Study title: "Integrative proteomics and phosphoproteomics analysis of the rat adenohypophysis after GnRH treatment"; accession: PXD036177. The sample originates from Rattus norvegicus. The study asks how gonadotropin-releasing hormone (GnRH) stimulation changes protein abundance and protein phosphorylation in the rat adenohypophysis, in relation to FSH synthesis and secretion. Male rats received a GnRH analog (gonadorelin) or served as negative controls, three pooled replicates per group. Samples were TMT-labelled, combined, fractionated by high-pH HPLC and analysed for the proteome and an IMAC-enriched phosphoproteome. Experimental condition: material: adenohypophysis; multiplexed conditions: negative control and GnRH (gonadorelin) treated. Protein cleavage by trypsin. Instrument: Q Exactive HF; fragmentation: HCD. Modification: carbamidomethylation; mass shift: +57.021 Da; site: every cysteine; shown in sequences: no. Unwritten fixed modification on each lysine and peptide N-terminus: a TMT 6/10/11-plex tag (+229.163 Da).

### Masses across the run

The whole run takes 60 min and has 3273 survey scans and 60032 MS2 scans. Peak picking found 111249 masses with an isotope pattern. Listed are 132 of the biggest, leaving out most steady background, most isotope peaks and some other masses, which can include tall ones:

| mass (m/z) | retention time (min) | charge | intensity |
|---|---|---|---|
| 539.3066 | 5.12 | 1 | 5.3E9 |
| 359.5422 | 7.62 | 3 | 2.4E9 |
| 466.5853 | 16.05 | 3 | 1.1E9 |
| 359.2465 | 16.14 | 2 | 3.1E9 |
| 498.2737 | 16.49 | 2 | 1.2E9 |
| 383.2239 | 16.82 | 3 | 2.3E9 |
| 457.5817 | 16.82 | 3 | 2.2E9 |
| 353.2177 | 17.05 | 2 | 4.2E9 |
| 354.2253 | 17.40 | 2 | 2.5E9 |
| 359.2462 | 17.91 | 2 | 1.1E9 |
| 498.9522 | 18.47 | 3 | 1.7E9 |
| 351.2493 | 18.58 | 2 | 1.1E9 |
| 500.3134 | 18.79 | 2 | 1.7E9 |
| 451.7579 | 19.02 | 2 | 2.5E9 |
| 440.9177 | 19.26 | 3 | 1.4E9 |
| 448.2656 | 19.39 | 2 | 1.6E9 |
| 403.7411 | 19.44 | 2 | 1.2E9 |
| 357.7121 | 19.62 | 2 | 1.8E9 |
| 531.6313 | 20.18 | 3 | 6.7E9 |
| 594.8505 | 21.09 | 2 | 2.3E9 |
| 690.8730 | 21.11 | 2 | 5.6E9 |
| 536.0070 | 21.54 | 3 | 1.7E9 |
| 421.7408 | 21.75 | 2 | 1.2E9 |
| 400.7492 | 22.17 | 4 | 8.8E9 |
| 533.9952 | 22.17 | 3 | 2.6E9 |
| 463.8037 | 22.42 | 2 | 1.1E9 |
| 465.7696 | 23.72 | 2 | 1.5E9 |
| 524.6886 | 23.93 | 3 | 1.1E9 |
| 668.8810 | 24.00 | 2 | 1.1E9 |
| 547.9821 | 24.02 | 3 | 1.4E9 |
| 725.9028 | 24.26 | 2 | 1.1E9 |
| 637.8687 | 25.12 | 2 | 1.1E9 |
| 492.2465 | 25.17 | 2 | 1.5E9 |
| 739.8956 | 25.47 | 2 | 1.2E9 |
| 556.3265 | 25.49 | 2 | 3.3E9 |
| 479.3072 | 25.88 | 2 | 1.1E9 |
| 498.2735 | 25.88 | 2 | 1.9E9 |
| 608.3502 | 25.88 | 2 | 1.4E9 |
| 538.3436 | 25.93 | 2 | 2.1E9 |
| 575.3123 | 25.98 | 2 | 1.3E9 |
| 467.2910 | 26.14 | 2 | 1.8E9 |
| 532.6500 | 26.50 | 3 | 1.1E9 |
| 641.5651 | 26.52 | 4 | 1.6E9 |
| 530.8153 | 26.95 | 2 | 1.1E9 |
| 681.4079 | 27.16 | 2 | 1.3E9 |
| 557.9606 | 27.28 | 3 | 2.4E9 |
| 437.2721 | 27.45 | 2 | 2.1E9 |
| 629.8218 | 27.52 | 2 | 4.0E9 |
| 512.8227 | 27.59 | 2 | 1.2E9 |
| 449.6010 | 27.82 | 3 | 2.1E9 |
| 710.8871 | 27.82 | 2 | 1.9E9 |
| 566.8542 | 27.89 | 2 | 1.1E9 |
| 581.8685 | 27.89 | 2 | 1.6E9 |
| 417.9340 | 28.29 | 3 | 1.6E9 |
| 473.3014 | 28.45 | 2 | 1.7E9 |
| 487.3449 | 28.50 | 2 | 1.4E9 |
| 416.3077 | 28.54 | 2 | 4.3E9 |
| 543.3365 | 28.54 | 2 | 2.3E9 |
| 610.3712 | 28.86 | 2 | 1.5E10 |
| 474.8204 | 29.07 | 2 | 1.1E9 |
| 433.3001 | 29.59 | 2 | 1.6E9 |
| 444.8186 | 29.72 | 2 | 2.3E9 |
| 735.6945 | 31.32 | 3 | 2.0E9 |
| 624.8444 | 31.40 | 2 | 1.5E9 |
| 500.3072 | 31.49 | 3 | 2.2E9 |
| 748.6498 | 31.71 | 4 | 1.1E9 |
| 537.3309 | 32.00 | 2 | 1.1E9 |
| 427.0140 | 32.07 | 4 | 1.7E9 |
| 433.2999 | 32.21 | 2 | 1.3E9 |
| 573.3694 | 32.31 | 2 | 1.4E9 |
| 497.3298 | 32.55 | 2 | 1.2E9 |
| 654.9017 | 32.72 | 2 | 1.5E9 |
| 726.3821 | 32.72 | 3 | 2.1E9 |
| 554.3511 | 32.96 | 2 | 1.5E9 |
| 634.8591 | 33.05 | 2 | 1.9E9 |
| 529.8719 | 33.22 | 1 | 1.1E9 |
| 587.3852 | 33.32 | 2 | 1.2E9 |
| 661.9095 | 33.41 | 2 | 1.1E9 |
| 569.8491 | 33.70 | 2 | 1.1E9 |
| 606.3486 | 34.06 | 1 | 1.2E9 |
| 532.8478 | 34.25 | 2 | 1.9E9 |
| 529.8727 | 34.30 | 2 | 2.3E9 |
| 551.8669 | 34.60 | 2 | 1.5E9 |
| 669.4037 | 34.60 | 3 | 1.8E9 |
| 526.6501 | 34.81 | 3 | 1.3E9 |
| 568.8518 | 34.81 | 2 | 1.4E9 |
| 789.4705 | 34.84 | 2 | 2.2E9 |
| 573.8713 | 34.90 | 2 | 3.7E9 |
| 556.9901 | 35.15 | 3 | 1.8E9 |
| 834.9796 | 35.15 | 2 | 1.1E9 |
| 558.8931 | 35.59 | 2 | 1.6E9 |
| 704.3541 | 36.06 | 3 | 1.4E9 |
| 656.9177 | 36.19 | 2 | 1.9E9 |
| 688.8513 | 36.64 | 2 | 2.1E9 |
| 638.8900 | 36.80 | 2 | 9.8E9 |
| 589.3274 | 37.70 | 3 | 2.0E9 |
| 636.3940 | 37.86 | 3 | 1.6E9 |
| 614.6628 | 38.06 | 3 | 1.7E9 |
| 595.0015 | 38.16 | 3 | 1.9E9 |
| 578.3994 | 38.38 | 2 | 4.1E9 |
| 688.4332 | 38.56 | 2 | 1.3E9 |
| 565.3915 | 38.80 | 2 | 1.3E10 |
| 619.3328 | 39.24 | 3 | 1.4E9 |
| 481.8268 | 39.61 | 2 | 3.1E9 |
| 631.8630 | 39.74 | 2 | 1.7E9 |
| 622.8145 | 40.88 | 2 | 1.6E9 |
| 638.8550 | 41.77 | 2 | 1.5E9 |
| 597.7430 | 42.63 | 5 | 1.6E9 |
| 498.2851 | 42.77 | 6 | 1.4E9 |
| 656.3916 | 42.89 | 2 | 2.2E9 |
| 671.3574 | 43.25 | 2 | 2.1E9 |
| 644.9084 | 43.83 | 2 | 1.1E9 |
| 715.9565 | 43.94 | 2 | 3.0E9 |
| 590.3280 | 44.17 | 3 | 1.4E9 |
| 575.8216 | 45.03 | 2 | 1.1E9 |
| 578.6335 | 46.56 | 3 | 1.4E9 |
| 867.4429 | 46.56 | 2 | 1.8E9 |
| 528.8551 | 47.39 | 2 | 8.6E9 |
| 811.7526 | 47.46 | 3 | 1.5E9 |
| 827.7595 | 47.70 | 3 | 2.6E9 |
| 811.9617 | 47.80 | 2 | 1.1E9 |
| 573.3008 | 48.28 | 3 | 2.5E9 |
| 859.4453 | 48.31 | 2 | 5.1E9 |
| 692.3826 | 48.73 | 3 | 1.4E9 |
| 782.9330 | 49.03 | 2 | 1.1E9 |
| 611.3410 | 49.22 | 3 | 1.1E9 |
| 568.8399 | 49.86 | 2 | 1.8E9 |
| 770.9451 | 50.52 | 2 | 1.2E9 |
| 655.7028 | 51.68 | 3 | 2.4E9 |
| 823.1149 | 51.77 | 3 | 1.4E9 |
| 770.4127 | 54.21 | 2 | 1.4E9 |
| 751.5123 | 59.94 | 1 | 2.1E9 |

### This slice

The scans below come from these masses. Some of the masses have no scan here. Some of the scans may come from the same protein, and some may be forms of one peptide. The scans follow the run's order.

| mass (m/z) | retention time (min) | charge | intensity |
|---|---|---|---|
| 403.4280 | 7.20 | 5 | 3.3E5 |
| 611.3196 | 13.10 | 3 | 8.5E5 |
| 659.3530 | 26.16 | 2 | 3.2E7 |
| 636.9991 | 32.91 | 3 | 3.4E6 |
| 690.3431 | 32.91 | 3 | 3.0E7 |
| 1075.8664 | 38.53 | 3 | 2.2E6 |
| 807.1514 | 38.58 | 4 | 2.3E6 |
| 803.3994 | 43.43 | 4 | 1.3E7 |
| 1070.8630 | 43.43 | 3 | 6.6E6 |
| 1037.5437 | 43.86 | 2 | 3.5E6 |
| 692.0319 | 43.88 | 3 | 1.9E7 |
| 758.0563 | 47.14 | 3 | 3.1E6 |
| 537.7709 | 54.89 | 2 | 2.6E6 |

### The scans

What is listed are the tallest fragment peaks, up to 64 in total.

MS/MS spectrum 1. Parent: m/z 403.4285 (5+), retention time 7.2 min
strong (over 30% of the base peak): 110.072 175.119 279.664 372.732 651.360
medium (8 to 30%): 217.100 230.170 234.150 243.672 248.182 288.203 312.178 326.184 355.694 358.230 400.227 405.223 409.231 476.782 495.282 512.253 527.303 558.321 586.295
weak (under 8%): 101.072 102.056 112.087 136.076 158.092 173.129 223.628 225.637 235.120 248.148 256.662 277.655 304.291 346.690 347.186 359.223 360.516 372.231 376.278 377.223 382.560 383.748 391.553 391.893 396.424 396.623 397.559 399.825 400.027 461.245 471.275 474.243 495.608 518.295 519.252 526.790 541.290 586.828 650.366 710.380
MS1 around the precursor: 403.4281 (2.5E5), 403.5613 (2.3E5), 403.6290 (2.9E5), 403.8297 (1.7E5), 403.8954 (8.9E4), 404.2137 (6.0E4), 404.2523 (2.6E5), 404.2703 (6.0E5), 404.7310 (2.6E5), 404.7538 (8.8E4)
Top candidate: QHQSIHTGEKPHR
How sure: very high, 99%
Protein: Zinc finger protein 612 (Predicted), isoform CRA_a (Zfp612_predicted, A6IZ50)
Ion assignments: 101.072 (imm. Q), 102.056 (imm. E), 110.072 (imm. H), 112.087 (imm. R-NH3), 158.092 (y(1)-NH3), 175.119 (y(1)), 230.170 (tag ion), 248.148 (b(2)++), 312.178 (y(2)), 346.690 (b(4)-H2O++), 355.694 (b(4)++), 358.230 (b(1)), 383.748 (y(4)++), 397.559 (y(8)+++), 399.825 (p-H2O^5), 400.027 (p-NH3^5), 400.227 (p-NH3^5 13C), 409.231 (y(3)), 476.782 (y(6)++), 518.295 (y(7)-H2O++), 527.303 (y(7)++), 586.828 (y(8)-H2O++), 710.380 (b(4))

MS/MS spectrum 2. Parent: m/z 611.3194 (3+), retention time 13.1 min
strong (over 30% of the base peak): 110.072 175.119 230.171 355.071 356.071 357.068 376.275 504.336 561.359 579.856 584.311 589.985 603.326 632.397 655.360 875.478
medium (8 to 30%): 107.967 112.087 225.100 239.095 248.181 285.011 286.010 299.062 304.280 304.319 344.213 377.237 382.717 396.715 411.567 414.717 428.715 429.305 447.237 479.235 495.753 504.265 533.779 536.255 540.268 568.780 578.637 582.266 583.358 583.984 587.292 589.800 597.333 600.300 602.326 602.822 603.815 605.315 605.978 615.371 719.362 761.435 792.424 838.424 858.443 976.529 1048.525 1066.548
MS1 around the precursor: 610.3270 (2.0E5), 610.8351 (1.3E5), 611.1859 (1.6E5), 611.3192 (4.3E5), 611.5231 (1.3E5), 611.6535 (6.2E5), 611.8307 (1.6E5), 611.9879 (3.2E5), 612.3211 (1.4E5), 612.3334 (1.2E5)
Top candidate: NIM[Oxidation]DHTNEQQK
How sure: very high, 99%
Protein: Kinesin-like protein KIF3C (Kif3c, O55165)
Ion assignments: 110.072 (imm. H), 230.171 (tag ion), 344.213 (b(1)), 376.275 (y(1)), 428.715 (b(5)++), 429.305 (a(2)), 479.235 (b(6)++), 504.336 (y(2)), 536.255 (b(7)++), 589.985 (p-CH4SO+++), 605.315 (p-H2O+++), 615.371 (y(3)-NH3), 632.397 (y(3)), 655.360 (b(4)-CH4SO), 719.362 (b(4)), 761.435 (y(4)), 792.424 (b(5)-CH4SO), 858.443 (y(5)-NH3), 875.478 (y(5)), 976.529 (y(6))

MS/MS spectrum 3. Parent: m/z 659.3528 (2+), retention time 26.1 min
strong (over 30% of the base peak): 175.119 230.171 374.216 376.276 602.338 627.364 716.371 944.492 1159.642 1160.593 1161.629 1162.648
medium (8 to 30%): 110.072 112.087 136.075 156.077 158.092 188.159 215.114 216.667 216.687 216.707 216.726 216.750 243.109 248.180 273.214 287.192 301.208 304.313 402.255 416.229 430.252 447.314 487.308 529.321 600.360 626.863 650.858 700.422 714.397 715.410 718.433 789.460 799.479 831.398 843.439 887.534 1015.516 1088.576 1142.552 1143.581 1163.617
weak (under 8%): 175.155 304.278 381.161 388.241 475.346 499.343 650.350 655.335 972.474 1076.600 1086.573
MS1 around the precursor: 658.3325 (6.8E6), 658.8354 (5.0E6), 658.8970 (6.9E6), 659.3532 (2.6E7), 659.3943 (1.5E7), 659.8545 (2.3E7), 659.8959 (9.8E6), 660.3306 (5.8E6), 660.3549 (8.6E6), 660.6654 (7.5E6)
Top candidate: GSLDLGGDAAGR
How sure: very high, 99%
Protein: Heterogeneous nuclear ribonucleoprotein U (Hnrnpu, Q6IMY8)
Ion assignments: 112.087 (imm. R-NH3), 158.092 (y(1)-NH3), 175.119 (y(1)), 215.114 (y(2)-NH3), 230.171 (tag ion), 287.192 (b(1)), 374.216 (y(4)), 487.308 (b(3)), 602.338 (b(4)), 650.350 (p-H2O++), 715.410 (b(5)), 716.371 (y(8)), 831.398 (y(9)), 944.492 (b(8)), 1015.516 (b(9)), 1086.573 (b(10)), 1143.581 (b(11))

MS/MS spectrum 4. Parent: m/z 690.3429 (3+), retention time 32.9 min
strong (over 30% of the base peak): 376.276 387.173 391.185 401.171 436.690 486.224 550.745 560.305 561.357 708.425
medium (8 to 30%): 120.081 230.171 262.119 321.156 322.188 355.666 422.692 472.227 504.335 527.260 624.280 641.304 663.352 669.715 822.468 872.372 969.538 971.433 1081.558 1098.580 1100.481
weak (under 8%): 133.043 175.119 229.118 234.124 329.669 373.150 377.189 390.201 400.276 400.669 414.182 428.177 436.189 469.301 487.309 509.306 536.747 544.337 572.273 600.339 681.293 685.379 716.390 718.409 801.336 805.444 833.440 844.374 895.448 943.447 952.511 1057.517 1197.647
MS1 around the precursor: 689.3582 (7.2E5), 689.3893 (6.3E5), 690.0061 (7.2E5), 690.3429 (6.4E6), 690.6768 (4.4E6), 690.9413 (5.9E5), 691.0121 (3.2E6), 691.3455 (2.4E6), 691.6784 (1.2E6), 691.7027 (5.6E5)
Top candidate: CHNCAVEFNFGQK
How sure: very high, 99%
Protein: Heterogeneous nuclear ribonucleoprotein U (Hnrnpu, Q6IMY8)
Ion assignments: 120.081 (imm. F), 133.043 (imm. C(cam)), 229.118 (int. VE), 230.171 (tag ion), 234.124 (int. FN-CO), 262.119 (int. FN), 321.156 (b(3)++), 376.276 (y(1)), 390.201 (b(1)), 401.171 (b(4)++), 428.177 (b(5)-NH3++), 436.690 (b(5)++), 486.224 (b(6)++), 487.309 (y(2)-NH3), 504.335 (y(2)), 527.260 (b(2)), 550.745 (b(7)++), 561.357 (y(3)), 624.280 (b(8)++), 641.304 (b(3)), 708.425 (y(4)), 801.336 (b(4)), 805.444 (y(5)-NH3), 822.468 (y(5)), 844.374 (a(5)), 872.372 (b(5)), 943.447 (a(6)), 952.511 (y(6)-NH3), 969.538 (y(6)), 971.433 (b(6)), 1081.558 (y(7)-NH3), 1098.580 (y(7)), 1100.481 (b(7)), 1197.647 (y(8))

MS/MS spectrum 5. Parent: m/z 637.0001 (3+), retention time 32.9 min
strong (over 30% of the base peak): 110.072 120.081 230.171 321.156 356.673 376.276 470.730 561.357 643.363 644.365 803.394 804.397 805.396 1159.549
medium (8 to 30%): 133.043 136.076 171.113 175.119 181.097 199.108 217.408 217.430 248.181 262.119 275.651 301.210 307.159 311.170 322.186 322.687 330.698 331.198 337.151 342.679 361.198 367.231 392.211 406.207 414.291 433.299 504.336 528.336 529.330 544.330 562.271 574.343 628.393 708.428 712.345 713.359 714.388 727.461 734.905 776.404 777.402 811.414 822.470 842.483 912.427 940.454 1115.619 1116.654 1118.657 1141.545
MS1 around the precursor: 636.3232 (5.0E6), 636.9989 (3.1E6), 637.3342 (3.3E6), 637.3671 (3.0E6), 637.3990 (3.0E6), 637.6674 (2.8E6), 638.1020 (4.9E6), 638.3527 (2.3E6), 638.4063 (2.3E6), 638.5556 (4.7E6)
Against scan 4, this peptide measures about 160.03 Da lighter. The two peak together, so the shorter may have broken off the longer in the ion source. The peaks in common include that scan's y(1), y(2), y(3), y(4) and y(5). Shifted by that mass, divided by the ion's charge: that scan's b(2) to 367.231 (b(1) here), b(4)++ to 321.156 (b(3)++ here), b(5) to 712.345 (b(4) here), b(5)++ to 356.673 (b(4)++ here), b(6) to 811.414 (b(5) here).
Top candidate: HNCAVEFNFGQK
How sure: very high, 99%
Protein: Heterogeneous nuclear ribonucleoprotein U (Hnrnpu, Q6IMY8)
Ion assignments: 110.072 (imm. H), 120.081 (imm. F), 133.043 (imm. C(cam)), 230.171 (tag ion), 321.156 (b(3)++), 356.673 (b(4)++), 367.231 (b(1)), 376.276 (y(1)), 406.207 (b(5)++), 470.730 (b(6)++), 504.336 (y(2)), 544.330 (y(3)-NH3), 561.357 (y(3)), 708.428 (y(4)), 712.345 (b(4)), 811.414 (b(5)), 822.470 (y(5)), 940.454 (b(6))

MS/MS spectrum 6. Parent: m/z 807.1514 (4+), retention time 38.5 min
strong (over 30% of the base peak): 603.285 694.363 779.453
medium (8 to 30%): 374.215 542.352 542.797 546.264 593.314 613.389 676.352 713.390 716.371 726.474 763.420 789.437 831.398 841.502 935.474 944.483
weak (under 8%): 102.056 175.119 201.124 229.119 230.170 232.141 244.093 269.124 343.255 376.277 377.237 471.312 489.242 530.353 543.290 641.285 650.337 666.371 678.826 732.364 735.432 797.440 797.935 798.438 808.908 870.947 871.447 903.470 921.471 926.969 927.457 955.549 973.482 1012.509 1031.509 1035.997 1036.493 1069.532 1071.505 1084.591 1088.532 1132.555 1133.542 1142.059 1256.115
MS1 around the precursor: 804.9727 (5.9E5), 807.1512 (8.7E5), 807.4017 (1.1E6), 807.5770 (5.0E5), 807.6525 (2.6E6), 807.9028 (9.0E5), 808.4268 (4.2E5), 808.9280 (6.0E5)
Compared with scan 3, the neutral mass is about 1907.89 Da heavier. Recurring here: scan 3's y(1), y(4), y(8) and y(9).
Top candidate: LQAALDNEAGGRPAM[Oxidation]EPGNGSLDLGGDAAGR
How sure: very high, 99%
Protein: Heterogeneous nuclear ribonucleoprotein U (Hnrnpu, Q6IMY8)
Ion assignments: 102.056 (imm. E), 175.119 (y(1)), 201.124 (int. SL), 229.119 (int. LD), 230.170 (tag ion), 232.141 (y(2)), 244.093 (int. NE), 269.124 (int. PGN), 343.255 (b(1)), 374.215 (y(4)), 471.312 (b(2)), 489.242 (y(5)), 542.352 (b(3)), 546.264 (y(6)), 603.285 (y(7)), 613.389 (b(4)), 678.826 (y(15)++), 713.390 (b(12)++), 716.371 (y(8)), 726.474 (b(5)), 797.440 (b(14)++), 797.935 (b(14)++ 13C), 798.438 (b(14)++ 13C2), 831.398 (y(9)), 841.502 (b(6)), 870.947 (b(15)++), 871.447 (b(15)++ 13C), 927.457 (y(10)-NH3), 935.474 (b(16)++), 944.483 (y(10)), 955.549 (b(7)), 1012.509 (b(18)++), 1031.509 (y(11)), 1035.997 (y(22)++), 1036.493 (y(22)++ 13C), 1069.532 (b(19)++), 1071.505 (y(23)++), 1084.591 (b(8)), 1088.532 (y(12)), 1132.555 (b(21)-H2O++)

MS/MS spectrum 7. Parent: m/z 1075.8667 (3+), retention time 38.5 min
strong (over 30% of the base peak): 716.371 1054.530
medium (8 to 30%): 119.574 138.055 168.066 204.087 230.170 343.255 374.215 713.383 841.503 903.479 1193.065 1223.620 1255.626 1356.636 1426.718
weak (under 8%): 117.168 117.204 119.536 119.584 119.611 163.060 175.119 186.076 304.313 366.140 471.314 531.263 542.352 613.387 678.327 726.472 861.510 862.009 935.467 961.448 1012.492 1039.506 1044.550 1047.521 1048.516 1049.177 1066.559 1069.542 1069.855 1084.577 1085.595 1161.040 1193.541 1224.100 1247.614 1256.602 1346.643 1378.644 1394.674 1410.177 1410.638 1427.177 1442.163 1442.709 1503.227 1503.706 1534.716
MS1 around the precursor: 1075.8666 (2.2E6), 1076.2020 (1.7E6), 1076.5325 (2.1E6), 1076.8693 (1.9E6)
Same neutral mass as scan 6, in a different charge state and at about the same time. Recurring here: scan 6's b(8), b(12)++, b(16)++, b(18)++, b(19)++, y(1), y(4) and y(8).
Top candidate: LQAALDNEAGGRPAM[Oxidation]EPGNGSLDLGGDAAGR
How sure: high, 90%
Protein: Heterogeneous nuclear ribonucleoprotein U (Hnrnpu, Q6IMY8)
Ion assignments: 175.119 (y(1)), 230.170 (tag ion), 343.255 (b(1)), 374.215 (y(4)), 471.314 (b(2)), 542.352 (b(3)), 613.387 (b(4)), 713.383 (b(12)++), 716.371 (y(8)), 726.472 (b(5)), 841.503 (b(6)), 935.467 (b(16)++), 1012.492 (b(18)++), 1054.530 (p-CH4SO+++), 1066.559 (b(8)-H2O), 1069.542 (b(19)++), 1069.855 (p-H2O+++), 1084.577 (b(8)), 1193.065 (y(25)++), 1255.626 (b(23)++), 1356.636 (y(15)), 1410.177 (y(30)-CH4SO++), 1442.163 (y(30)++)

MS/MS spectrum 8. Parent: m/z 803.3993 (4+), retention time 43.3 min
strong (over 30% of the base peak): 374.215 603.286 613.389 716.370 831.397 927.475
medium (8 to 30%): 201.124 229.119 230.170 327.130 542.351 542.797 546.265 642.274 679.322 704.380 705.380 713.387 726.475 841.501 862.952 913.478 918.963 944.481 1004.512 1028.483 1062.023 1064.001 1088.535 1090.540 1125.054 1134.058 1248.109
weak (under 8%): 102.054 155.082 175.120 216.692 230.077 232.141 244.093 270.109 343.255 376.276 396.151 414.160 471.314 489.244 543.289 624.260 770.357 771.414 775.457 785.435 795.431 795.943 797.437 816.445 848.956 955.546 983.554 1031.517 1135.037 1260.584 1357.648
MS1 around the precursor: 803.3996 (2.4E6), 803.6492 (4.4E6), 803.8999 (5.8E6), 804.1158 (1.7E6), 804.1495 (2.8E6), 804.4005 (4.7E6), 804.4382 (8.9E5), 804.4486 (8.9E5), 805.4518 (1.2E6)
Against scan 6, the neutral mass is about 15.01 Da lighter. The peaks in common include scan 6's y(5), y(6), y(7), y(8), y(9), y(10), y(11) and y(12). Moved by the same mass, divided by the ion's charge: that scan's b(19)++ to 1062.023, y(22)++ to 1028.483, y(23)++ to 1064.001.
Top candidate: LQAALDNEAGGRPAMEPGN[Deamidated]GSLDLGGDAAGR
How sure: very high, 98%
Protein: Heterogeneous nuclear ribonucleoprotein U (Hnrnpu, Q6IMY8)
Ion assignments: 102.054 (imm. E), 155.082 (int. PG), 175.120 (y(1)), 201.124 (int. SL), 229.119 (int. LD), 230.077 (int. DN), 230.170 (tag ion), 232.141 (y(2)), 244.093 (int. NE), 270.109 (int. PGN[Deamidated]), 327.130 (int. PGN[Deamidated]G), 343.255 (b(1)), 374.215 (y(4)), 414.160 (int. PGN[Deamidated]GS), 471.314 (b(2)), 489.244 (y(5)), 542.351 (b(3)), 546.265 (y(6)), 603.286 (y(7)), 613.389 (b(4)), 679.322 (y(15)++), 704.380 (b(12)-H2O++), 713.387 (b(12)++), 716.370 (y(8)), 726.475 (b(5)), 797.437 (b(14)++), 831.397 (y(9)), 841.501 (b(6)), 862.952 (b(15)++), 918.963 (b(16)-NH3++), 927.475 (b(16)++), 944.481 (y(10)), 955.546 (b(7)), 1004.512 (b(18)++), 1028.483 (y(22)++), 1031.517 (y(11)), 1062.023 (b(19)++), 1064.001 (y(23)++), 1088.535 (y(12)), 1090.540 (b(20)++), 1125.054 (b(21)-H2O++), 1134.058 (b(21)++), 1248.109 (b(23)++), 1260.584 (y(14)), 1357.648 (y(15))

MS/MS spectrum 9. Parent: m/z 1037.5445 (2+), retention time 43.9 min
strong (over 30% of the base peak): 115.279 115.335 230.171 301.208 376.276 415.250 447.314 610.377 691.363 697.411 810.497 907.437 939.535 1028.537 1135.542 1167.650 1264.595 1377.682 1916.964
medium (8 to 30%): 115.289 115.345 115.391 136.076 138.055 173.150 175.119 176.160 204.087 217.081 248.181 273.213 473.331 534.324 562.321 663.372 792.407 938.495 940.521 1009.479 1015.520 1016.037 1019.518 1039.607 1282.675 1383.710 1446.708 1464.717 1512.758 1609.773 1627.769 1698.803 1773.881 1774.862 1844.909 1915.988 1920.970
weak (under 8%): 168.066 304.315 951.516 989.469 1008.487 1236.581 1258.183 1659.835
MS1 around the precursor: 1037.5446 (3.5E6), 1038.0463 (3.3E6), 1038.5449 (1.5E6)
Top candidate: ANFETDEVELSYAK
How sure: very high, 99%
Protein: Heterogeneous nuclear ribonucleoprotein U (Hnrnpu, Q6IMY8)
Ion assignments: 136.076 (imm. Y), 217.081 (int. TD), 230.171 (tag ion), 273.213 (a(1)), 301.208 (b(1)), 376.276 (y(1)), 415.250 (b(2)), 447.314 (y(2)), 534.324 (a(3)), 562.321 (b(3)), 610.377 (y(3)), 663.372 (a(4)), 691.363 (b(4)), 697.411 (y(4)), 792.407 (b(5)), 810.497 (y(5)), 907.437 (b(6)), 939.535 (y(6)), 1028.537 (p-H2O++), 1135.542 (b(8)), 1167.650 (y(8)), 1264.595 (b(9)), 1282.675 (y(9)), 1377.682 (b(10)), 1383.710 (y(10)), 1446.708 (b(11)-H2O), 1464.717 (b(11)), 1512.758 (y(11)), 1609.773 (b(12)-H2O), 1627.769 (b(12)), 1659.835 (y(12)), 1698.803 (b(13)), 1773.881 (y(13))

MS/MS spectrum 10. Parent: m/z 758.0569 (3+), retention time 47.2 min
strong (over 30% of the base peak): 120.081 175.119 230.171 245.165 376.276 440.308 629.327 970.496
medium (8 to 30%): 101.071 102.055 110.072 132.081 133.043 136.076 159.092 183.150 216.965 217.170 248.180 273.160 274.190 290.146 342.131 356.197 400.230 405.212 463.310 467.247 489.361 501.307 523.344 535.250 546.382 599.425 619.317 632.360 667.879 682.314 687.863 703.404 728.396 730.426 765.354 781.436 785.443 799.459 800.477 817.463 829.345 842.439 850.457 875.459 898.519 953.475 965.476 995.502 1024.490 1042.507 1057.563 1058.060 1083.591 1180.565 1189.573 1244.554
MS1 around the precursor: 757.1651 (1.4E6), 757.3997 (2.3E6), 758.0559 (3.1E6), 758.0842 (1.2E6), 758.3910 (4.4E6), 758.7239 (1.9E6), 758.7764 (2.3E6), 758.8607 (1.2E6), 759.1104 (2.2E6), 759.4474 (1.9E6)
Top candidate: PIPEDCTFIQNVPLEDR
How sure: very high, 99%
Protein: Heterogeneous nuclear ribonucleoprotein U (Hnrnpu, Q6IMY8)
Ion assignments: 101.071 (imm. Q), 102.055 (imm. E), 120.081 (imm. F), 133.043 (imm. C(cam)), 175.119 (y(1)), 230.171 (tag ion), 290.146 (y(2)), 342.131 (int. PED), 356.197 (int. IQN), 440.308 (b(2)), 629.327 (y(5)), 728.396 (y(6)), 781.436 (b(5)), 842.439 (y(7)), 953.475 (y(8)-NH3), 970.496 (y(8)), 1024.490 (b(7)-H2O), 1042.507 (b(7)), 1083.591 (y(9)), 1189.573 (b(8))

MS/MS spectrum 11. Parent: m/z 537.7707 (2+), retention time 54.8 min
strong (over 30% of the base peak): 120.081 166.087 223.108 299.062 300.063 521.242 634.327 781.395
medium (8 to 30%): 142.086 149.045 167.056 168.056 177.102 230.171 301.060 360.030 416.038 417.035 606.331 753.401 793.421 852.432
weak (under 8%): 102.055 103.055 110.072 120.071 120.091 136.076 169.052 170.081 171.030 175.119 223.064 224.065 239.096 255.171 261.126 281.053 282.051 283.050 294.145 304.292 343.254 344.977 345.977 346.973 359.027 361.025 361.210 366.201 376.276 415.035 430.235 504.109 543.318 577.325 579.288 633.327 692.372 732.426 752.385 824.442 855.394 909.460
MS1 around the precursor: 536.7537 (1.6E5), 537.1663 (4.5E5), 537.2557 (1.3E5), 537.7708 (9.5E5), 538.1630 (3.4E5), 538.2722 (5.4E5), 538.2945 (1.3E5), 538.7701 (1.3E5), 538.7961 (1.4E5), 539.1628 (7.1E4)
Top candidate: MCLFAGF
How sure: very high, 98%
Protein: Heterogeneous nuclear ribonucleoprotein U (Hnrnpu, Q6IMY8)
Ion assignments: 120.081 (imm. F), 166.087 (y(1)), 223.108 (y(2)), 230.171 (tag ion), 294.145 (y(3)), 361.210 (b(1)), 521.242 (b(2)), 606.331 (a(3)), 634.327 (b(3)), 753.401 (a(4)), 781.395 (b(4)), 824.442 (a(5)), 852.432 (b(5)), 909.460 (b(6))

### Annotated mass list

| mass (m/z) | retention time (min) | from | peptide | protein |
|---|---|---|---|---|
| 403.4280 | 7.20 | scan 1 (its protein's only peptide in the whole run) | QHQSIHTGEKPHR | Zinc finger protein 612 (Predicted), isoform CRA_a (A6IZ50) (rests on one peptide) |
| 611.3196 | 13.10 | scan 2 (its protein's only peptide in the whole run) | NIM[Oxidation]DHTNEQQK | Kif3c (rests on one peptide) |
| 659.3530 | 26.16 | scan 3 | GSLDLGGDAAGR | Hnrnpu |
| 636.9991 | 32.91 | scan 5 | HNCAVEFNFGQK | Hnrnpu |
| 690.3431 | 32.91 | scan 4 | CHNCAVEFNFGQK | Hnrnpu |
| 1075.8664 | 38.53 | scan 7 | LQAALDNEAGGRPAM[Oxidation]EPGNGSLDLGGDAAGR | Hnrnpu |
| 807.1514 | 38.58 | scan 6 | LQAALDNEAGGRPAM[Oxidation]EPGNGSLDLGGDAAGR | Hnrnpu |
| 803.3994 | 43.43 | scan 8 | LQAALDNEAGGRPAMEPGN[Deamidated]GSLDLGGDAAGR | Hnrnpu |
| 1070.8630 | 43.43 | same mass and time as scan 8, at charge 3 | LQAALDNEAGGRPAMEPGN[Deamidated]GSLDLGGDAAGR | Hnrnpu |
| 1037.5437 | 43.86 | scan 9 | ANFETDEVELSYAK | Hnrnpu |
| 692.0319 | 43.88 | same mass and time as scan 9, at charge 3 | ANFETDEVELSYAK | Hnrnpu |
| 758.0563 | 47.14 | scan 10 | PIPEDCTFIQNVPLEDR | Hnrnpu |
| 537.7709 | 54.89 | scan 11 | MCLFAGF | Hnrnpu |

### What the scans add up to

- Scans 3, 4, 5, 6, 7, 8, 9, 10 and 11: 7 peptides of Heterogeneous nuclear ribonucleoprotein U (Hnrnpu, Q6IMY8). These scans cover residues 38-68, 384-397, 424-436, 442-458 and 567-573 of its 798 residues.